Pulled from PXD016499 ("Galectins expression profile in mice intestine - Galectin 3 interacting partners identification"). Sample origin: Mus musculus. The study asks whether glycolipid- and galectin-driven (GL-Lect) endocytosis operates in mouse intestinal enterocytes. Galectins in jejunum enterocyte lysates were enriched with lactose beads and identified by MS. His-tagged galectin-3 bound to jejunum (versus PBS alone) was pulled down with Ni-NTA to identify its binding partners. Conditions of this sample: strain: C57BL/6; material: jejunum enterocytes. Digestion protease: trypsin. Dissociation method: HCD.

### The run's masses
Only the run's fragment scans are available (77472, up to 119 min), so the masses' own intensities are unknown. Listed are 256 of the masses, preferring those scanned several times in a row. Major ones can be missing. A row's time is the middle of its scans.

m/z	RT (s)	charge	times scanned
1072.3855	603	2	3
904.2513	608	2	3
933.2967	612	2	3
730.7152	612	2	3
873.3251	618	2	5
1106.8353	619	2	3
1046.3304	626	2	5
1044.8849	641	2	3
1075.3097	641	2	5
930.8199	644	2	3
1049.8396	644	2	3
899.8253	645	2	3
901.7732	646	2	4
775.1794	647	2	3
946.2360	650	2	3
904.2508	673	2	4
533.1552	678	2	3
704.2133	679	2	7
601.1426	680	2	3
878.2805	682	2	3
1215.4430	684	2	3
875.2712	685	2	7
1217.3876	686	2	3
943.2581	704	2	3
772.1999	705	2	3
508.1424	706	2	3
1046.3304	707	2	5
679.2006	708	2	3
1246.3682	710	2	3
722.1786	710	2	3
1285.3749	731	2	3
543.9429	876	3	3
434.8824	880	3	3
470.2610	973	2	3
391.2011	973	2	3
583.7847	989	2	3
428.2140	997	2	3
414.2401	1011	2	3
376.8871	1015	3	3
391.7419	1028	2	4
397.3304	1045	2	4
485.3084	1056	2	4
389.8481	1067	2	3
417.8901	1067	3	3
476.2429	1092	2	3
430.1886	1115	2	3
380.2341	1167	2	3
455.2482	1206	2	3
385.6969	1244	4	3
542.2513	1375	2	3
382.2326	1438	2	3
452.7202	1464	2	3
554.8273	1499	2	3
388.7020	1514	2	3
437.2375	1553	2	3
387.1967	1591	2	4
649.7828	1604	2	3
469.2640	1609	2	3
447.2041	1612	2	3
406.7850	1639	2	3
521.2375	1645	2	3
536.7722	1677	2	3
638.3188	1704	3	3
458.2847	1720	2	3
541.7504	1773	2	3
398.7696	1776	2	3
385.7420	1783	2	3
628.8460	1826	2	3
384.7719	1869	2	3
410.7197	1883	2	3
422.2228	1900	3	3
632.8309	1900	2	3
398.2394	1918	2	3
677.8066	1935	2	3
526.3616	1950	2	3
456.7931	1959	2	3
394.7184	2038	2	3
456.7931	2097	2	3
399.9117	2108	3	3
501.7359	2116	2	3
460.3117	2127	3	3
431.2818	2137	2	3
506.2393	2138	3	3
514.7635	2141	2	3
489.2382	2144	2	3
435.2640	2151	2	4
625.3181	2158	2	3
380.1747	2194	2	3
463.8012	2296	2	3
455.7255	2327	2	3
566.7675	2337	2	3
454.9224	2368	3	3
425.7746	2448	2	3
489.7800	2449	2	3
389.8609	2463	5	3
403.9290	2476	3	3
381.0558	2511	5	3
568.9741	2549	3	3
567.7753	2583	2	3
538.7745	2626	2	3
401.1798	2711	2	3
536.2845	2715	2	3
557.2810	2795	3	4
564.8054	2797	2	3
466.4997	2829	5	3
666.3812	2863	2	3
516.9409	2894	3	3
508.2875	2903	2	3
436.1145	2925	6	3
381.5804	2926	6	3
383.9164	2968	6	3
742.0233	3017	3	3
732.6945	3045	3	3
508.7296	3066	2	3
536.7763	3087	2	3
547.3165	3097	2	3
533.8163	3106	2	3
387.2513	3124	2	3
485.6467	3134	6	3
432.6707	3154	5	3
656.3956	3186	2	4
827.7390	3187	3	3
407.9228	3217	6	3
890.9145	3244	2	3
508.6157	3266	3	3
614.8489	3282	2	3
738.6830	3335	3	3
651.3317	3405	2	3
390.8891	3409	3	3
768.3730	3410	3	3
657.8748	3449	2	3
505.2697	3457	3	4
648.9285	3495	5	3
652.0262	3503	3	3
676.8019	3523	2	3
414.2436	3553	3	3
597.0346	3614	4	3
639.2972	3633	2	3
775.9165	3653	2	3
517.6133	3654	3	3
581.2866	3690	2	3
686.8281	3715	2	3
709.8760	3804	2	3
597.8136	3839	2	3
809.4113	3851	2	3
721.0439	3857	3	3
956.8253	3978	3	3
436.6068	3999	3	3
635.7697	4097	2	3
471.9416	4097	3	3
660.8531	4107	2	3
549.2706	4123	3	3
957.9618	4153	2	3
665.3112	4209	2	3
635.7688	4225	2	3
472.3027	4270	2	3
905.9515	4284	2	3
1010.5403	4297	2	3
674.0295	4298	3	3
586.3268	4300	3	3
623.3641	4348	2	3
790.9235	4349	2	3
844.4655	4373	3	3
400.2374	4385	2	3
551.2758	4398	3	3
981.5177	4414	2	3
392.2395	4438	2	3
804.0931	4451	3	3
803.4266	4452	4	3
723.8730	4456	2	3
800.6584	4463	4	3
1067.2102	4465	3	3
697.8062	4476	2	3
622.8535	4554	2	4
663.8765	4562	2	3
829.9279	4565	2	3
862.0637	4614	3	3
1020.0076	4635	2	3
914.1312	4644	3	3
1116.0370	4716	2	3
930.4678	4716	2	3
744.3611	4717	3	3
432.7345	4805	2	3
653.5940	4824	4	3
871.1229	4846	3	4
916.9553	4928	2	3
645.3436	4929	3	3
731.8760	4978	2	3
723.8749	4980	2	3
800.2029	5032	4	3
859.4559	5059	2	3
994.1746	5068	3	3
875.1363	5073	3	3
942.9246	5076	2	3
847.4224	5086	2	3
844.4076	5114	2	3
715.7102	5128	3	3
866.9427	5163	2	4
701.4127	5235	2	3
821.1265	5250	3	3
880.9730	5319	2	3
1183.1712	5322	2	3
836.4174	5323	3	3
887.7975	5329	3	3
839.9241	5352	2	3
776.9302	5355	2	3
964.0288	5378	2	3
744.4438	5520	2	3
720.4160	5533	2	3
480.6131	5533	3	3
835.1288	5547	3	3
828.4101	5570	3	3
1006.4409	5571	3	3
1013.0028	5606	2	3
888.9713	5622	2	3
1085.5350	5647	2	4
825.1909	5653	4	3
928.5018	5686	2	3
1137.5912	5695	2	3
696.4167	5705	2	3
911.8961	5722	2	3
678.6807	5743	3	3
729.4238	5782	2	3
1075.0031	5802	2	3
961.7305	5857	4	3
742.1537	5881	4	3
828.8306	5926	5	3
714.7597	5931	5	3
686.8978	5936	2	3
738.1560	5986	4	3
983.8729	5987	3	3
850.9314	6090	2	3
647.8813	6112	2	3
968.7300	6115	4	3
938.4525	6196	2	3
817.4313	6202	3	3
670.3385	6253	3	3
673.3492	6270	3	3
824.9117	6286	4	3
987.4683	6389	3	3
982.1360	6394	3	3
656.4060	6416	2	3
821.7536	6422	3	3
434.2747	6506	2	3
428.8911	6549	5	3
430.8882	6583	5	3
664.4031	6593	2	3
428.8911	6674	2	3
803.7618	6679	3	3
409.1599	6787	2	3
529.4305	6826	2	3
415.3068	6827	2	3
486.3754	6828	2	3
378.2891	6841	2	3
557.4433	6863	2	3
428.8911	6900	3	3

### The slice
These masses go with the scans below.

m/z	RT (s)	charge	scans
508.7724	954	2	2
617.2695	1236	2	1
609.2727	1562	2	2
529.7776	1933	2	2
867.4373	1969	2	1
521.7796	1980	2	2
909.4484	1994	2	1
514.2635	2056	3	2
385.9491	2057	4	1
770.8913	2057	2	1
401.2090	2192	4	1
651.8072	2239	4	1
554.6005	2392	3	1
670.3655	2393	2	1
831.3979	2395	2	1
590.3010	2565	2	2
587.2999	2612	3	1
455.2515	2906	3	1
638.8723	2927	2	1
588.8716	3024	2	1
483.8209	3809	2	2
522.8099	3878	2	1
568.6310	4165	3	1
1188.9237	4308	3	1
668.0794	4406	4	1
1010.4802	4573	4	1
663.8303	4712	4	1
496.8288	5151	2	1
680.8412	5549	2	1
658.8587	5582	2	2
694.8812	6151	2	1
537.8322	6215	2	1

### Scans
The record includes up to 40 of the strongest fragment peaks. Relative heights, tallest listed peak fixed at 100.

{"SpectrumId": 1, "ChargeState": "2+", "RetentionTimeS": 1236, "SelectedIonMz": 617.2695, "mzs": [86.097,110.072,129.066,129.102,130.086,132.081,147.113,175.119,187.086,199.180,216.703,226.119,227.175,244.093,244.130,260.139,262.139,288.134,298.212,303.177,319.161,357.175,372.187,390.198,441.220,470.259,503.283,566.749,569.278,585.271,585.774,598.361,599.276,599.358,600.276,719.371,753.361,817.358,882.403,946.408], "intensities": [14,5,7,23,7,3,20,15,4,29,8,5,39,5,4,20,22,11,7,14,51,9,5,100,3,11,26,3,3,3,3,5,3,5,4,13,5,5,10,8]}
Best match: TWETM[Oxidation]QHER
P(correct): 90%
Peak assignments: 110.072 (Imm-H), 175.119 (y1), 260.139 (a2), 288.134 (b2), 441.220 (y3), 566.749 (y8^2), 569.278 (y4), 585.271 (parent-64^2), 585.774 (parent-64^2 iso1), 753.361 (y6-64), 817.358 (y6), 882.403 (y7-64), 946.408 (y7)

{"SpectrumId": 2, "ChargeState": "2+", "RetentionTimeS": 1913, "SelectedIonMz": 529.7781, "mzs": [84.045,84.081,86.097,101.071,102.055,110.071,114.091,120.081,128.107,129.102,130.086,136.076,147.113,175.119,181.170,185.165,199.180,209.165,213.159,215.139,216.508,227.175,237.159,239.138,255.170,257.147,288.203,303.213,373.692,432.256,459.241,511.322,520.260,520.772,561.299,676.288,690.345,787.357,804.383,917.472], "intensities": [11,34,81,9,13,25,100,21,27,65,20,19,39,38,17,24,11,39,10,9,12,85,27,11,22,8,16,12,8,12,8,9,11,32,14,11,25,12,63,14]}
Best match: [Acetyl]-VLNEEERK
P(correct): 85%
Peak assignments: 84.045 (Imm-E-18), 84.081 (Imm-K-17), 86.097 (Imm-L/I), 102.055 (Imm-E), 114.091 (a1), 129.102 (y1-18), 130.086 (y1-17), 147.113 (y1), 227.175 (a2), 237.159 (b2-18), 255.170 (b2), 303.213 (y2), 432.256 (y3), 459.241 (y7^2), 520.772 (parent-18^2), 561.299 (y4), 690.345 (y5), 787.357 (y6-17), 804.383 (y6), 917.472 (y7)

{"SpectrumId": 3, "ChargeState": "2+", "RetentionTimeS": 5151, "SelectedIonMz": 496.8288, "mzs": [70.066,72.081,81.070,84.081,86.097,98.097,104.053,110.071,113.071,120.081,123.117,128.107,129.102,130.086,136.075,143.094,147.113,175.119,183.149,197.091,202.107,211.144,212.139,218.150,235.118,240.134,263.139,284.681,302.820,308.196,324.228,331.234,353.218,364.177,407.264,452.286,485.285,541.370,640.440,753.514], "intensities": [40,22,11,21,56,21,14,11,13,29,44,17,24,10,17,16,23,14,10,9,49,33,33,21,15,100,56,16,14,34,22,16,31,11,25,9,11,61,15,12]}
Best match: [Delta:H(2)C(2)]-VNIVPILAK
P(correct): 45%
Could also be: [Delta:H(2)C(2)]-VNIVPLIAK 45%
Peak assignments, assuming the first: 70.066 (Imm-P), 72.081 (Imm-V), 84.081 (Imm-K-17), 86.097 (Imm-L/I), 98.097 (a1), 129.102 (y1-18), 130.086 (y1-17), 147.113 (y1), 183.149 (int(PI-28)), 211.144 (int(PI)), 212.139 (a2), 218.150 (y2), 240.134 (b2), 324.228 (int(PIL)), 331.234 (y3), 353.218 (b3), 452.286 (b4), 541.370 (y5), 640.440 (y6)

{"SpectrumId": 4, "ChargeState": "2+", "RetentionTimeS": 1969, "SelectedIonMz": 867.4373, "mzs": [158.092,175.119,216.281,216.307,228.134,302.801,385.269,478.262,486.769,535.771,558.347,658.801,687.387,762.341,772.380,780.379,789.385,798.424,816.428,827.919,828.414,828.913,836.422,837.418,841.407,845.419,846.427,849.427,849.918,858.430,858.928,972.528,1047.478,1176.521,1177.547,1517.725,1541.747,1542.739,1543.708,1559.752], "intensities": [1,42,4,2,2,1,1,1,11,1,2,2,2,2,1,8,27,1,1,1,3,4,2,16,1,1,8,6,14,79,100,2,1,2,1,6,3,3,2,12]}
Best match: NLGFSAGDREENIRR
P(correct): 90%
Peak assignments: 158.092 (y1-17), 175.119 (y1), 228.134 (b2), 478.262 (y7-17^2), 486.769 (y7^2), 535.771 (y8-17^2), 558.347 (y4), 687.387 (y5), 762.341 (b8), 780.379 (b14^2), 798.424 (y6-18), 816.428 (y6), 858.430 (parent-18^2), 858.928 (parent-17^2), 972.528 (y7), 1047.478 (b10), 1176.521 (b11), 1541.747 (b14-18), 1542.739 (b14-17), 1559.752 (b14)

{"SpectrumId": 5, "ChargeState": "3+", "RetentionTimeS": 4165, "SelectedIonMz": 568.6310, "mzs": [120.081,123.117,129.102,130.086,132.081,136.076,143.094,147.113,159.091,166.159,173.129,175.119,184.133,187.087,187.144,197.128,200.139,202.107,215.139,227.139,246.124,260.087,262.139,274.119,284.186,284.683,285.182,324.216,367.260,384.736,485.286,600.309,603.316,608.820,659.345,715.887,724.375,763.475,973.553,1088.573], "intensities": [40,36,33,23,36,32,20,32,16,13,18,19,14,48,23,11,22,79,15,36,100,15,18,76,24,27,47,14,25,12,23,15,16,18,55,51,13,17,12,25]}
Best match: SWLTQDTLRPLMDK
P(correct): 99%
Peak assignments: 129.102 (y1-18), 130.086 (y1-17), 147.113 (y1), 159.091 (Imm-W), 246.124 (a2), 262.139 (y2), 274.119 (b2), 600.309 (y10-17^2), 603.316 (y5), 608.820 (y10^2), 659.345 (y11^2), 715.887 (y12^2), 973.553 (y8), 1088.573 (y9)

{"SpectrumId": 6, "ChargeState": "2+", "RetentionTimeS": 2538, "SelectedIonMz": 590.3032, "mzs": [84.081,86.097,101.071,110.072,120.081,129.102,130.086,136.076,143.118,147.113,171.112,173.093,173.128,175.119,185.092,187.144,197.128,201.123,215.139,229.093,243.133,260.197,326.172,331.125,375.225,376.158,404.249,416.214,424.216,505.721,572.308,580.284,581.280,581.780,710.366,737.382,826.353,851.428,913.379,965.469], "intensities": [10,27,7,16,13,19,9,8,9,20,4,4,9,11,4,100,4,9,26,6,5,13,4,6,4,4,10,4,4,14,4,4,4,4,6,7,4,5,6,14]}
Best match: TINNFSQDIK
P(correct): 99%
Peak assignments: 84.081 (Imm-K-17), 86.097 (Imm-L/I), 101.071 (Imm-Q), 120.081 (Imm-F), 129.102 (y1-18), 130.086 (y1-17), 147.113 (y1), 187.144 (a2), 197.128 (b2-18), 215.139 (b2), 229.093 (int(NN)), 260.197 (y2), 331.125 (int(SQD)), 375.225 (y3), 376.158 (int(NNF)), 572.308 (y5-18), 737.382 (y6), 851.428 (y7), 965.469 (y8)

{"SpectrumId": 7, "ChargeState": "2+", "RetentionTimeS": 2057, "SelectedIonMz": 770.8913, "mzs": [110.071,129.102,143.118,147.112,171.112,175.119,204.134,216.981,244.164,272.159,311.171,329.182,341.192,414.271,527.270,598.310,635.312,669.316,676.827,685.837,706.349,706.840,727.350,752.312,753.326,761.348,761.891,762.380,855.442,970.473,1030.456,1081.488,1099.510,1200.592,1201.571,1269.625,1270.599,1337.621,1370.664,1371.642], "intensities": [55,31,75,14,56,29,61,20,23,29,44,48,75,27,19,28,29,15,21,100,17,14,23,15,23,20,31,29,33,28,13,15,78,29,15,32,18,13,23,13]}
Best match: GITGIEDKEAWHGK
P(correct): 99%
Peak assignments: 110.071 (Imm-H), 129.102 (y1-18), 143.118 (a2), 147.112 (y1), 171.112 (b2), 204.134 (y2), 244.164 (a3), 272.159 (b3), 311.171 (b4-18), 329.182 (b4), 341.192 (y3), 527.270 (y4), 598.310 (y5), 635.312 (y11^2), 676.827 (y12-18^2), 685.837 (y12^2), 727.350 (y6), 761.891 (parent-18^2), 762.380 (parent-17^2), 855.442 (y7), 970.473 (y8), 1099.510 (y9), 1200.592 (b11), 1269.625 (y11), 1370.664 (y12)

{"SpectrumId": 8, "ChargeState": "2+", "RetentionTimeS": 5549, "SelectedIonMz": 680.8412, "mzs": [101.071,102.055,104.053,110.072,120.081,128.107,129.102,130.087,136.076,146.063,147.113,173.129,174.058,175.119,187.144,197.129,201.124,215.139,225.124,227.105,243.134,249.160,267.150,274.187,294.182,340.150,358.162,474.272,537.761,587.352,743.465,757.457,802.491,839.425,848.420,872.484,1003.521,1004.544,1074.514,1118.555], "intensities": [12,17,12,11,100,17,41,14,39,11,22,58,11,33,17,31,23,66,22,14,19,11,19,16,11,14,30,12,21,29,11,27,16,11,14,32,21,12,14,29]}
Best match: [Acetyl]-SLDMDGIIAEVR
P(correct): 75%
Peak assignments: 102.055 (a1), 104.053 (Imm-M), 175.119 (y1), 215.139 (a2), 225.124 (b2-18), 243.134 (b2), 274.187 (y2), 340.150 (b3-18), 358.162 (b3), 474.272 (y4), 587.352 (y5), 757.457 (y7), 872.484 (y8), 1003.521 (y9), 1118.555 (y10)

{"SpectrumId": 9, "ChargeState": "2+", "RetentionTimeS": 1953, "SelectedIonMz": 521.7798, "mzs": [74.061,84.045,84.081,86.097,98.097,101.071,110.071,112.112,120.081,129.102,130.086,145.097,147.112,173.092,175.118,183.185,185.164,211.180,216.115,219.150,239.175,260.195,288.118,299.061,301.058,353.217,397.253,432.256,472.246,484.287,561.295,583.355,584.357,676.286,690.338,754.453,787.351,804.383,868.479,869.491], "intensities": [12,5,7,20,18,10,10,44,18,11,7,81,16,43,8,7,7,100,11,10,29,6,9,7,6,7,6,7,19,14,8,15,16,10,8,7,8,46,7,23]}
Best match: [Delta:H(2)C(2)]-VLNEEERK
P(correct): 35%
Peak assignments: 84.045 (Imm-E-18), 84.081 (Imm-K-17), 86.097 (Imm-L/I), 98.097 (a1), 129.102 (y1-18), 130.086 (y1-17), 147.112 (y1), 211.180 (a2), 239.175 (b2), 353.217 (b3), 432.256 (y3), 561.295 (y4), 690.338 (y5), 787.351 (y6-17), 804.383 (y6)

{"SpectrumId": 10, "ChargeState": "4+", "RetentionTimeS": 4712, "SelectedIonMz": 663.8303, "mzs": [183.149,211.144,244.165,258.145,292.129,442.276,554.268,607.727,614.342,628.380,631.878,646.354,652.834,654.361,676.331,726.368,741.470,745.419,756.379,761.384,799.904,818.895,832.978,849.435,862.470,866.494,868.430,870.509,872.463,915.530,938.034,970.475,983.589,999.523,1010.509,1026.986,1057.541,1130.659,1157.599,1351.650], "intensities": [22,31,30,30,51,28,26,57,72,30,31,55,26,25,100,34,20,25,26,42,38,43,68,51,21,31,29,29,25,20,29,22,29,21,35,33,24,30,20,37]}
Best match: SGVSGIVGMEVDGLPFHDVHAEMIR
P(correct): 90%
Peak assignments: 258.145 (int(SGI)), 554.268 (y9^2), 676.331 (y11^2), 756.379 (y6), 761.384 (y13^2), 818.895 (y14^2), 868.430 (y15^2), 970.475 (y8), 1026.986 (y18^2), 1351.650 (y11)

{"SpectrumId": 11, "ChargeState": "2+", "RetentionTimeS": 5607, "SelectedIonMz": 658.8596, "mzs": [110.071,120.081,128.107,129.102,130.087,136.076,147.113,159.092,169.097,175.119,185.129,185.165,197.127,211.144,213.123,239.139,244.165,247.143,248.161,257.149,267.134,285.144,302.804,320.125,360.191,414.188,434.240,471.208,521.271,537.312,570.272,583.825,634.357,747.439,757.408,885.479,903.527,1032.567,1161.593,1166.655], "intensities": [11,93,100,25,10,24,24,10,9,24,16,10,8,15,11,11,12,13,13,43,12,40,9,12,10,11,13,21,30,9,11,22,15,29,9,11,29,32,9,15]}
Best match: [Acetyl]-LEEGVLLSWTK
P(correct): 85%
Peak assignments: 128.107 (a1), 129.102 (y1-18), 130.087 (y1-17), 147.113 (y1), 159.092 (Imm-W), 248.161 (y2), 257.149 (a2), 267.134 (b2-18), 285.144 (b2), 414.188 (b3), 434.240 (y3), 471.208 (b4), 521.271 (y4), 570.272 (b5), 634.357 (y5), 747.439 (y6), 903.527 (y8), 1032.567 (y9)

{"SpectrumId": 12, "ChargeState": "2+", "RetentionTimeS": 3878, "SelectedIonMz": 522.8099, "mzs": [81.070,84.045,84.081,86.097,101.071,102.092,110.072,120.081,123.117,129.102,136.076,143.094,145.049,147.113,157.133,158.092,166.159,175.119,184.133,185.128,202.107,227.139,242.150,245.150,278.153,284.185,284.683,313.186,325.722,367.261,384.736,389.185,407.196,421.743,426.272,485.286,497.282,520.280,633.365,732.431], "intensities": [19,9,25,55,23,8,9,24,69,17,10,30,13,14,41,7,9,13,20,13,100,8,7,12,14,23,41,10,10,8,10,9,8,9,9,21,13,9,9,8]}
Best match: ALQVLIEMK
P(correct): 99%
Peak assignments: 84.045 (Imm-E-18), 84.081 (Imm-K-17), 86.097 (Imm-L/I), 101.071 (Imm-Q), 129.102 (y1-18), 147.113 (y1), 157.133 (a2), 185.128 (b2), 278.153 (y2), 313.186 (b3), 389.185 (y3-18), 407.196 (y3), 421.743 (y7-18^2), 520.280 (y4), 633.365 (y5), 732.431 (y6)

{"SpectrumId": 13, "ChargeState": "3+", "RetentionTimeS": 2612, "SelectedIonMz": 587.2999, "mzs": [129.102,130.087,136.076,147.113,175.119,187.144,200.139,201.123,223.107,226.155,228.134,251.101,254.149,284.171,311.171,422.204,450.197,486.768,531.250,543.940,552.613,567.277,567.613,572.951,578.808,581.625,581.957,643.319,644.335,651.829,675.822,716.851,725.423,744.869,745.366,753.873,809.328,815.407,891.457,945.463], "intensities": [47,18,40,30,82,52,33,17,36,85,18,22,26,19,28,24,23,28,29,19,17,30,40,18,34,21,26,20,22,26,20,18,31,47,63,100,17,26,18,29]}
Best match: [Delta:H(2)C(2)]-NLGFSAGDREENIRR
P(correct): 40%
Peak assignments: 175.119 (y1), 200.139 (int(NI-28)), 226.155 (a2), 228.134 (int(NI)), 254.149 (b2), 311.171 (b3), 486.768 (y7^2), 581.625 (parent-17^3), 581.957 (parent-17^3 iso1), 643.319 (y11-17^2), 651.829 (y11^2), 716.851 (y12-17^2), 744.869 (y13-18^2), 745.366 (y13-17^2), 753.873 (y13^2)

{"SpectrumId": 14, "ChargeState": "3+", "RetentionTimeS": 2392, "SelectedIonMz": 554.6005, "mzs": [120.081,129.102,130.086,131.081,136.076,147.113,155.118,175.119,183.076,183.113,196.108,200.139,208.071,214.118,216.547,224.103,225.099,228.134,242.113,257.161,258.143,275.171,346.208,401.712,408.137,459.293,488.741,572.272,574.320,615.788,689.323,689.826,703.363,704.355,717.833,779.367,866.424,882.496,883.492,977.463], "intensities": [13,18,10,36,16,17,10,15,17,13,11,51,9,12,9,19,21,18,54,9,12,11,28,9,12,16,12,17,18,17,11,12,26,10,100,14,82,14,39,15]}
Best match: NLGFSPEDREENVR
P(correct): 90%
Peak assignments: 120.081 (Imm-F), 175.119 (y1), 200.139 (a2), 228.134 (b2), 257.161 (a3), 401.712 (y6^2), 572.272 (y9^2), 615.788 (y10^2), 689.323 (y11^2), 689.826 (y11^2 iso1), 717.833 (y12^2)

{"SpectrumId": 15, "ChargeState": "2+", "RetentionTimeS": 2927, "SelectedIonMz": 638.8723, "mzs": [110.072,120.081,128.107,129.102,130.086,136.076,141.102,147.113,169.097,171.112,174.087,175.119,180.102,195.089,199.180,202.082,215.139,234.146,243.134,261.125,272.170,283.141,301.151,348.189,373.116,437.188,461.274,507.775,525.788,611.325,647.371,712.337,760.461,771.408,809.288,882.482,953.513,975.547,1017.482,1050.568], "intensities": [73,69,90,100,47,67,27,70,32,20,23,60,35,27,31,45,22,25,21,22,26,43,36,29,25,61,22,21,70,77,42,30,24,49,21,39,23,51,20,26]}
Best match: ILPAGTLPNQPR
P(correct): 99%
Peak assignments: 175.119 (y1), 199.180 (a2), 272.170 (y2), 525.788 (y10^2), 611.325 (y5), 882.482 (y8), 953.513 (y9), 1050.568 (y10)
Probably co-isolated: NSVSQISVLSGGK, charge 2, m/z 638.35; its peaks: 147.113 (y1), 202.082 (b2), 301.151 (b3), 348.189 (y4), 461.274 (y5), 647.371 (y7), 975.547 (y10)

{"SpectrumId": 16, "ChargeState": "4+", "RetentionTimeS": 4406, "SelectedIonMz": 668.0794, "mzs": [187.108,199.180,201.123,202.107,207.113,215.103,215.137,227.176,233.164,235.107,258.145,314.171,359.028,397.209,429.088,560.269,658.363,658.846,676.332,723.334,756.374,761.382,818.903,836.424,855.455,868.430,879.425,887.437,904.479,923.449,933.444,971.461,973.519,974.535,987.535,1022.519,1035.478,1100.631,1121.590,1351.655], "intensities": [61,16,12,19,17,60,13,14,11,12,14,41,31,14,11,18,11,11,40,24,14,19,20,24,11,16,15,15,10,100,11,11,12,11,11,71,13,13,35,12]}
Best match: SGVSGIVGM[Oxidation]EVDGLPFHDVHAEMIR picked at isotope +1
P(correct): 90%
Peak assignments: 676.332 (y11^2), 723.334 (y19^3), 756.374 (y6), 761.382 (y13^2), 818.903 (y14^2), 855.455 (y7), 868.430 (y15^2), 933.444 (b10), 1351.655 (y11)

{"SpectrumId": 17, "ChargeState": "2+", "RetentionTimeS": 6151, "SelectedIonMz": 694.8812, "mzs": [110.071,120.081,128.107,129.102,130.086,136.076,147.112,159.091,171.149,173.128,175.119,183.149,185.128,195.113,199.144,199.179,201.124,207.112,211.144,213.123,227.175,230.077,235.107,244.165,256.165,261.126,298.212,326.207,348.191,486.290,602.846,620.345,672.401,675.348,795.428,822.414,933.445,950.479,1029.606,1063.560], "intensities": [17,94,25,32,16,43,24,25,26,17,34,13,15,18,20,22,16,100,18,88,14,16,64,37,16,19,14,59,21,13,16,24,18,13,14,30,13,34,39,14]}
Best match: [Acetyl]-IGLIQFC[Carbamidomethyl]LSAPK
P(correct): 80%
Peak assignments: 120.081 (Imm-F), 128.107 (a1), 129.102 (y1-18), 130.086 (y1-17), 147.112 (y1), 173.128 (int(LS-28)), 185.128 (a2), 195.113 (b2-18), 199.179 (int(LI-28)), 201.124 (int(LS)), 213.123 (b2), 227.175 (int(LI)), 244.165 (y2), 298.212 (a3), 326.207 (b3), 675.348 (y6), 822.414 (y7), 933.445 (y8-17), 950.479 (y8), 1063.560 (y9)

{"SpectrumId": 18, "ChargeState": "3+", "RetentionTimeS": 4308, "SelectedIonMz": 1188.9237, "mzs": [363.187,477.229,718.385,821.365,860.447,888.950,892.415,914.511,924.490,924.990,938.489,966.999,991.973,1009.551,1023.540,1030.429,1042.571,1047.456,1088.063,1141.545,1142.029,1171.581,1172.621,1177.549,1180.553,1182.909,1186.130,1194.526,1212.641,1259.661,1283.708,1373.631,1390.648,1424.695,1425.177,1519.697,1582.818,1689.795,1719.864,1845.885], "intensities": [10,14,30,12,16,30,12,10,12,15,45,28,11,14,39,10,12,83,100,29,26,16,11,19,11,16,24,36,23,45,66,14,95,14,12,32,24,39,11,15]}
Best match: GIYLRDPVQVAAPSDHGVGIEPVFPENTENSEK
P(correct): 99%
Peak assignments: 363.187 (y3), 477.229 (y4), 718.385 (b6), 821.365 (y7), 860.447 (b16^2), 888.950 (b17^2), 914.511 (b8), 938.489 (b18^2), 966.999 (b19^2), 991.973 (y18^2), 1023.540 (b20^2), 1030.429 (y9-17), 1042.571 (b9), 1047.456 (y9), 1088.063 (b21^2), 1141.545 (y21^2), 1182.909 (parent-18^3), 1186.130 (b23^2), 1194.526 (y10), 1259.661 (b24^2), 1283.708 (b12), 1373.631 (y12-17), 1390.648 (y12), 1519.697 (y13), 1582.818 (b15), 1689.795 (y15), 1719.864 (b16), 1845.885 (y17)

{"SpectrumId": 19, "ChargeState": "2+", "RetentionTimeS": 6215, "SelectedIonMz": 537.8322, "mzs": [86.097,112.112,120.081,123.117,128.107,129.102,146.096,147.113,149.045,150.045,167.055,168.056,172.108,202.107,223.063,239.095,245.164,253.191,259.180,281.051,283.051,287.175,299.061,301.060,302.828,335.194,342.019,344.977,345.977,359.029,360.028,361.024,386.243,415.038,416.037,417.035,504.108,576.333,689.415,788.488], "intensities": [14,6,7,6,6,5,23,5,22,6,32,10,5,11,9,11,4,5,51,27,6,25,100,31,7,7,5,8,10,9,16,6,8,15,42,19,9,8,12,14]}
Best match: [Delta:H(2)C(2)]-LFVLLQTSK
P(correct): 80%
Peak assignments: 86.097 (Imm-L/I), 112.112 (a1), 120.081 (Imm-F), 129.102 (y1-18), 147.113 (y1), 259.180 (a2), 287.175 (b2), 335.194 (y3), 386.243 (b3), 576.333 (y5), 689.415 (y6), 788.488 (y7)

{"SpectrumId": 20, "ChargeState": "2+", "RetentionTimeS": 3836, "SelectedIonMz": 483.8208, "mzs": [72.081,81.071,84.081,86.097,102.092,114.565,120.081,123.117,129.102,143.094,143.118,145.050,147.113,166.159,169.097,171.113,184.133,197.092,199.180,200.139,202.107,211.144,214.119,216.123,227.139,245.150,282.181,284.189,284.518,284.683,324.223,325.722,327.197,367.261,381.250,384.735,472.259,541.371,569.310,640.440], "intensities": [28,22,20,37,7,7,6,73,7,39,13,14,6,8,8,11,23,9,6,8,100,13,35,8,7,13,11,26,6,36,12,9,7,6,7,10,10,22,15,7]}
Best match: VNIVPLIAK
P(correct): 95%
Peak assignments: 72.081 (Imm-V), 84.081 (Imm-K-17), 86.097 (Imm-L/I), 129.102 (y1-18), 147.113 (y1), 197.092 (b2-17), 200.139 (y2-18), 214.119 (b2), 541.371 (y5), 640.440 (y6)

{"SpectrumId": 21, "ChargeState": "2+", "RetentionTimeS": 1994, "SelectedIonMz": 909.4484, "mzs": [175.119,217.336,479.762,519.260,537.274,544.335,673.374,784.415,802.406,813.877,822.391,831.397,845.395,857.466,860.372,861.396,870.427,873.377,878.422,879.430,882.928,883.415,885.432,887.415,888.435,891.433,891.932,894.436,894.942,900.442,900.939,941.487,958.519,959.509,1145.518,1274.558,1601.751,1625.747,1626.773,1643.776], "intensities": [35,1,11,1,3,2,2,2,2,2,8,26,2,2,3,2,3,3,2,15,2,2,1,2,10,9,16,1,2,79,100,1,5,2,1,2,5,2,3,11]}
Best match: NLGFSPEDREENVRR
P(correct): 99%
Peak assignments: 175.119 (y1), 479.762 (y7^2), 519.260 (b5), 537.274 (y8^2), 544.335 (y4), 673.374 (y5), 802.406 (y6), 813.877 (b14-17^2), 822.391 (b14^2), 860.372 (b8), 900.442 (parent-18^2), 900.939 (parent-17^2), 941.487 (y7-17), 958.519 (y7), 1145.518 (b10), 1274.558 (b11), 1625.747 (b14-18), 1643.776 (b14)

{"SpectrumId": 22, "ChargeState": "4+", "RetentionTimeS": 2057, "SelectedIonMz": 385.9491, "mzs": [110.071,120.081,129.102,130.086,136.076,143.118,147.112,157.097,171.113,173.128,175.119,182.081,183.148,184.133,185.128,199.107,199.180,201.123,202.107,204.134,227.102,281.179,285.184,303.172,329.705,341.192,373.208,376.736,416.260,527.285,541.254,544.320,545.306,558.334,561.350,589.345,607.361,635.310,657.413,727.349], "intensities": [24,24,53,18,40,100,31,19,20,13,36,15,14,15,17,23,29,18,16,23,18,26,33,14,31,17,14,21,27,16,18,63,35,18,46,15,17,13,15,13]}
The same neutral mass as scan 7, in a different charge state and at about the same time. Recurring here: that scan's b2, y1, y2, y3, y6 and y11^2.
Best match: GITGIEDKEAWHGK
P(correct): 90%
Peak assignments: 110.071 (Imm-H), 129.102 (y1-18), 130.086 (y1-17), 143.118 (a2), 147.112 (y1), 171.113 (b2), 204.134 (y2), 341.192 (y3), 541.254 (y9-18^2), 635.310 (y11^2), 727.349 (y6)

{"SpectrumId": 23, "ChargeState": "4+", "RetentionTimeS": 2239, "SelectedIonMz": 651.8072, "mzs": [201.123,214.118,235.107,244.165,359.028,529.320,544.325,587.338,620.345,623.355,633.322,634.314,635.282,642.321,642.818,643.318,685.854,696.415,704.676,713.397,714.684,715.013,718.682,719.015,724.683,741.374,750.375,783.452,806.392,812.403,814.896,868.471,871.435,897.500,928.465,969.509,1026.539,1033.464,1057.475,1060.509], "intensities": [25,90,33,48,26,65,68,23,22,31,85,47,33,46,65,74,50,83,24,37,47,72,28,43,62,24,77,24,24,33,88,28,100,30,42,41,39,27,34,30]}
Best match: no peptide assigned

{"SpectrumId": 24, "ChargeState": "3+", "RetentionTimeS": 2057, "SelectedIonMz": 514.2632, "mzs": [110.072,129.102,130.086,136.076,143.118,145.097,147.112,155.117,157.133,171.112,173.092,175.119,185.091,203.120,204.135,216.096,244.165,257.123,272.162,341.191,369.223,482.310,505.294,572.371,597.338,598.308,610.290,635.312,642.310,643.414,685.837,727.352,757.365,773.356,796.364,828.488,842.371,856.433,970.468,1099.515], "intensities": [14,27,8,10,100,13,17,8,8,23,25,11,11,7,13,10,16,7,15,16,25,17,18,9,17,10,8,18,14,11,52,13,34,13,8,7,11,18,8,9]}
Same neutral mass as scan 7, in a different charge state and at about the same time. Shared peaks include that scan's y2, y3, y5, y6, y8, y9, y11^2 and y12^2.
Best match: GITGIEDKEAWHGK
P(correct): 99%
Peak assignments: 110.072 (Imm-H), 129.102 (y1-18), 130.086 (y1-17), 143.118 (a2), 147.112 (y1), 171.112 (b2), 204.135 (y2), 244.165 (a3), 272.162 (b3), 341.191 (y3), 598.308 (y5), 635.312 (y11^2), 685.837 (y12^2), 727.352 (y6), 970.468 (y8), 1099.515 (y9)

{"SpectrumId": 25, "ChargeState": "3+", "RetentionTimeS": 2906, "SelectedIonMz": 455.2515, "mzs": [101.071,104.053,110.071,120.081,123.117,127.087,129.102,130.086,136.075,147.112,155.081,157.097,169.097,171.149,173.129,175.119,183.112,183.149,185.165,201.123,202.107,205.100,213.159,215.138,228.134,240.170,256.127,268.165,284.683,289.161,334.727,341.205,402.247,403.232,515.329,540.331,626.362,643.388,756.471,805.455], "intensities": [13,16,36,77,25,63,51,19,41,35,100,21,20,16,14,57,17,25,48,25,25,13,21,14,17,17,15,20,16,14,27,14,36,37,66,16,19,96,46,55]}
Best match: AGVVTMPEYLRK
P(correct): 90%
Peak assignments: 101.071 (a2), 104.053 (Imm-M), 129.102 (y1-18), 130.086 (y1-17), 136.075 (Imm-Y), 147.112 (y1), 228.134 (b3), 403.232 (y6^2), 805.455 (y6)
Probably co-isolated: GPIQILNR, charge 2, m/z 455.78; its peaks: 155.081 (b2), 175.119 (y1), 268.165 (b3), 289.161 (y2), 402.247 (y3), 515.329 (y4), 643.388 (y5), 756.471 (y6)

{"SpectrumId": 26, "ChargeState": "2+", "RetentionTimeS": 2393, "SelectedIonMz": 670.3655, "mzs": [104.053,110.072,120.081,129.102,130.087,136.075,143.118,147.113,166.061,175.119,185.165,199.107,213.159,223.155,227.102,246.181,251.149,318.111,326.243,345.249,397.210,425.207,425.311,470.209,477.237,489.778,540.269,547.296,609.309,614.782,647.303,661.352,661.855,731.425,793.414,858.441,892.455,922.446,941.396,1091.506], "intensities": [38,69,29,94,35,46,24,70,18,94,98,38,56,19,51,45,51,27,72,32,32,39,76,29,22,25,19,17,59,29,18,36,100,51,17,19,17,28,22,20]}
Best match: RSLHDALC[Carbamidomethyl]VIR
P(correct): 45%
Could also be: RSIHDALC[Carbamidomethyl]VIR 45%
Peak assignments, assuming the first: 110.072 (Imm-H), 175.119 (y1), 477.237 (b8^2), 547.296 (y4), 609.309 (b5), 661.352 (parent-18^2), 661.855 (parent-17^2), 731.425 (y6)

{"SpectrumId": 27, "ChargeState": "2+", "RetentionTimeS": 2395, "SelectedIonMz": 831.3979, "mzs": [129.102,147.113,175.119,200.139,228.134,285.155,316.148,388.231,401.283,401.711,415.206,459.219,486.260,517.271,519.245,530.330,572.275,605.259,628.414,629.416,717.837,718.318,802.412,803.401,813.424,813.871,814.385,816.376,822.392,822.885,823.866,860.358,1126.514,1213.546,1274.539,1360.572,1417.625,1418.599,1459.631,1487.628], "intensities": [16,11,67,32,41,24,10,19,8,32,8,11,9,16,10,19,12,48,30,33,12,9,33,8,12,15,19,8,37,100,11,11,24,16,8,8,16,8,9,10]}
The same neutral mass as scan 14, at another charge and at about the same time. Shared peaks include scan 14's b2, y1, y9^2 and y12^2.
Best match: NLGFSPEDREENVR
P(correct): 99%
Peak assignments: 175.119 (y1), 200.139 (a2), 228.134 (b2), 285.155 (b3), 388.231 (y3), 459.219 (y7^2), 517.271 (y4), 572.275 (y9^2), 717.837 (y12^2), 802.412 (y6), 822.392 (parent-18^2), 822.885 (parent-17^2), 1126.514 (y9-17), 1213.546 (y10-17), 1274.539 (b11), 1417.625 (y12-17)

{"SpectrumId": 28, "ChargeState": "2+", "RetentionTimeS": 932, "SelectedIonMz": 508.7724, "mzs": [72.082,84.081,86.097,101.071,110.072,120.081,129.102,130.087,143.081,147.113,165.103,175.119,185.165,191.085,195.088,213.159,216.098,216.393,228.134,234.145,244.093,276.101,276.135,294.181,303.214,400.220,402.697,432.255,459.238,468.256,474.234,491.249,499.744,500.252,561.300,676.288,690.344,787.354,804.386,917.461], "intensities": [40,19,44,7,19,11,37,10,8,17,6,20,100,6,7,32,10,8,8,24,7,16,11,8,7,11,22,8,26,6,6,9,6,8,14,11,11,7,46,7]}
Relative to scan 2, the neutral mass is about 42.01 Da lighter. Shared peaks include scan 2's y1, y2, y3, y4, y5, y6, y7 and y7^2. Shifted by that mass: that scan's b2 to 213.159.
Best match: VLNEEERK
P(correct): 99%
Peak assignments: 72.082 (Imm-V), 84.081 (Imm-K-17), 86.097 (Imm-L/I), 129.102 (y1-18), 130.087 (y1-17), 147.113 (y1), 185.165 (a2), 213.159 (b2), 216.098 (int(NE-28)), 228.134 (int(LN)), 244.093 (int(NE)), 303.214 (y2), 402.697 (y6^2), 432.255 (y3), 459.238 (y7^2), 561.300 (y4), 690.344 (y5), 787.354 (y6-17), 804.386 (y6), 917.461 (y7)

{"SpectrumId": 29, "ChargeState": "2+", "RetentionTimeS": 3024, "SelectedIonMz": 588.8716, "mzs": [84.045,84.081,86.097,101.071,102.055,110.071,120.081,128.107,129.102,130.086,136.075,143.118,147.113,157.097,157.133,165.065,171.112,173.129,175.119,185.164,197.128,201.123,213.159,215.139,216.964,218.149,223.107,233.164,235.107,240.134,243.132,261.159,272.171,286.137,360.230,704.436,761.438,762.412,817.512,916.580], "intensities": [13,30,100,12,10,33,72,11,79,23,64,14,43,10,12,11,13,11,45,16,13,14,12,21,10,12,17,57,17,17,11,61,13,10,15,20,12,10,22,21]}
Best match: LFVLLQTSKK
P(correct): 90%
Peak assignments: 84.045 (Imm-Q-17), 84.081 (Imm-K-17), 86.097 (Imm-L/I), 101.071 (Imm-Q), 120.081 (Imm-F), 129.102 (y1-18), 130.086 (y1-17), 147.113 (y1), 185.164 (int(VL-28)), 213.159 (int(VL)), 233.164 (a2), 261.159 (b2), 360.230 (b3), 704.436 (y6), 817.512 (y7), 916.580 (y8)

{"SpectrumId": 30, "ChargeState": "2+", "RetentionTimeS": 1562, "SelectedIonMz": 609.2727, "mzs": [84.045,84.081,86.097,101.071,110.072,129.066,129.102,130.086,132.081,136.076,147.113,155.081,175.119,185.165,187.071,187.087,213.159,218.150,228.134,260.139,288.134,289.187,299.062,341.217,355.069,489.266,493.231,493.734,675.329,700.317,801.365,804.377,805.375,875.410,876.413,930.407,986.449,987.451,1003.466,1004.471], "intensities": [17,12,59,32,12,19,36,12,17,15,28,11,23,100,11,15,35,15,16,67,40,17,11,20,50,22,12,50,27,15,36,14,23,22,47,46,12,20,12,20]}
Against scan 1, the neutral mass is about 15.99 Da lighter. The peaks in common include that scan's b2 and y1. Shifted by that mass: scan 1's y6 to 801.365, y7 to 930.407.
Best match: TWETMQHER
P(correct): 99%
Peak assignments: 84.045 (Imm-E-18), 101.071 (Imm-Q), 110.072 (Imm-H), 175.119 (y1), 260.139 (a2), 288.134 (b2), 700.317 (y5), 801.365 (y6), 930.407 (y7)

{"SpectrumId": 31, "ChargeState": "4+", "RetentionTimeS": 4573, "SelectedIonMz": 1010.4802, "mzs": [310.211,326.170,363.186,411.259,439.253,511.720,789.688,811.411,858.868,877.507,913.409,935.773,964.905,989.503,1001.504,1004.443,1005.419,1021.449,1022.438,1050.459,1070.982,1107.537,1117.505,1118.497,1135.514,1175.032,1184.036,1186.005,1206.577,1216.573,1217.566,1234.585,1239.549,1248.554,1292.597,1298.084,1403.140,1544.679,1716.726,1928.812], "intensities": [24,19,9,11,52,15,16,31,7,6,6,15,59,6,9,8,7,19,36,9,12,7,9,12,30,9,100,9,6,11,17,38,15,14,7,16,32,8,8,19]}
Best match: YASIC[Carbamidomethyl]QQNGLVPIVEPEVLPDGDHDLEHC[Carbamidomethyl]QYVSEK
P(correct): 90%
Peak assignments: 310.211 (int(LVP)), 326.170 (int(VEP)), 363.186 (y3), 439.253 (int(PIVE)), 789.688 (y20^3), 858.868 (y14^2), 913.409 (y7), 935.773 (y24^3), 964.905 (y16^2), 1005.419 (b9-17), 1021.449 (y17^2), 1022.438 (b9), 1050.459 (y8), 1070.982 (y18^2), 1117.505 (b10-18), 1118.497 (b10-17), 1135.514 (b10), 1175.032 (y20-18^2), 1184.036 (y20^2), 1216.573 (b11-18), 1217.566 (b11-17), 1234.585 (b11), 1239.549 (y21-18^2), 1248.554 (y21^2), 1292.597 (y10), 1298.084 (y22^2), 1403.140 (y24^2), 1544.679 (y12), 1716.726 (y14), 1928.812 (y16)

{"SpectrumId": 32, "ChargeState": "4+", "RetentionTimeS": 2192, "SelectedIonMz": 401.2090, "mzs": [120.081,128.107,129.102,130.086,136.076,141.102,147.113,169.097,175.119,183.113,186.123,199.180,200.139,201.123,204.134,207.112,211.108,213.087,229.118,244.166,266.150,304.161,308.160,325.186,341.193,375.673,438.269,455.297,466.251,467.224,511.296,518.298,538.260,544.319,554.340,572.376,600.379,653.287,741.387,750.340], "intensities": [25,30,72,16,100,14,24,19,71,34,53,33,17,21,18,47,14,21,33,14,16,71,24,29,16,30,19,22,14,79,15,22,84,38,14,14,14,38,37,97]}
Best match: no peptide assigned

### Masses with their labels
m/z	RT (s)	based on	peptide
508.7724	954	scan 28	VLNEEERK
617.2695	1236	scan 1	TWETM[Oxidation]QHER
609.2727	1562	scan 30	TWETMQHER
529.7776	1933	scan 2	[Acetyl]-VLNEEERK
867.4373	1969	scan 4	NLGFSAGDREENIRR
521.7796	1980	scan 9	[Delta:H(2)C(2)]-VLNEEERK (only a guess)
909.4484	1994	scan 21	NLGFSPEDREENVRR
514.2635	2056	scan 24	GITGIEDKEAWHGK
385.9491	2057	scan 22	GITGIEDKEAWHGK
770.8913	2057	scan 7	GITGIEDKEAWHGK
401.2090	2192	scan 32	not assigned
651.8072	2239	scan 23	not assigned
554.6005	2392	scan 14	NLGFSPEDREENVR
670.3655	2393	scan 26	RSLHDALC[Carbamidomethyl]VIR (I or L uncertain)
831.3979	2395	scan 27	NLGFSPEDREENVR
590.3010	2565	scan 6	TINNFSQDIK
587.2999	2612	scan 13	[Delta:H(2)C(2)]-NLGFSAGDREENIRR (only a guess)
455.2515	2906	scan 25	AGVVTMPEYLRK
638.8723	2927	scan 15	ILPAGTLPNQPR
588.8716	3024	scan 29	LFVLLQTSKK
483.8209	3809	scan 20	VNIVPLIAK
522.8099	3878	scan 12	ALQVLIEMK
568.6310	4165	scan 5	SWLTQDTLRPLMDK
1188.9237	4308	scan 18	GIYLRDPVQVAAPSDHGVGIEPVFPENTENSEK
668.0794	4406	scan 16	SGVSGIVGM[Oxidation]EVDGLPFHDVHAEMIR picked at isotope +1
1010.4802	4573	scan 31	YASIC[Carbamidomethyl]QQNGLVPIVEPEVLPDGDHDLEHC[Carbamidomethyl]QYVSEK
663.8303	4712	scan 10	SGVSGIVGMEVDGLPFHDVHAEMIR
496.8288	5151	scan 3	[Delta:H(2)C(2)]-VNIVPILAK (I or L uncertain)
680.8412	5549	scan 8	[Acetyl]-SLDMDGIIAEVR (uncertain)
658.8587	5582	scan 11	[Acetyl]-LEEGVLLSWTK
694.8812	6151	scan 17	[Acetyl]-IGLIQFC[Carbamidomethyl]LSAPK (uncertain)
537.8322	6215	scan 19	[Delta:H(2)C(2)]-LFVLLQTSK (uncertain)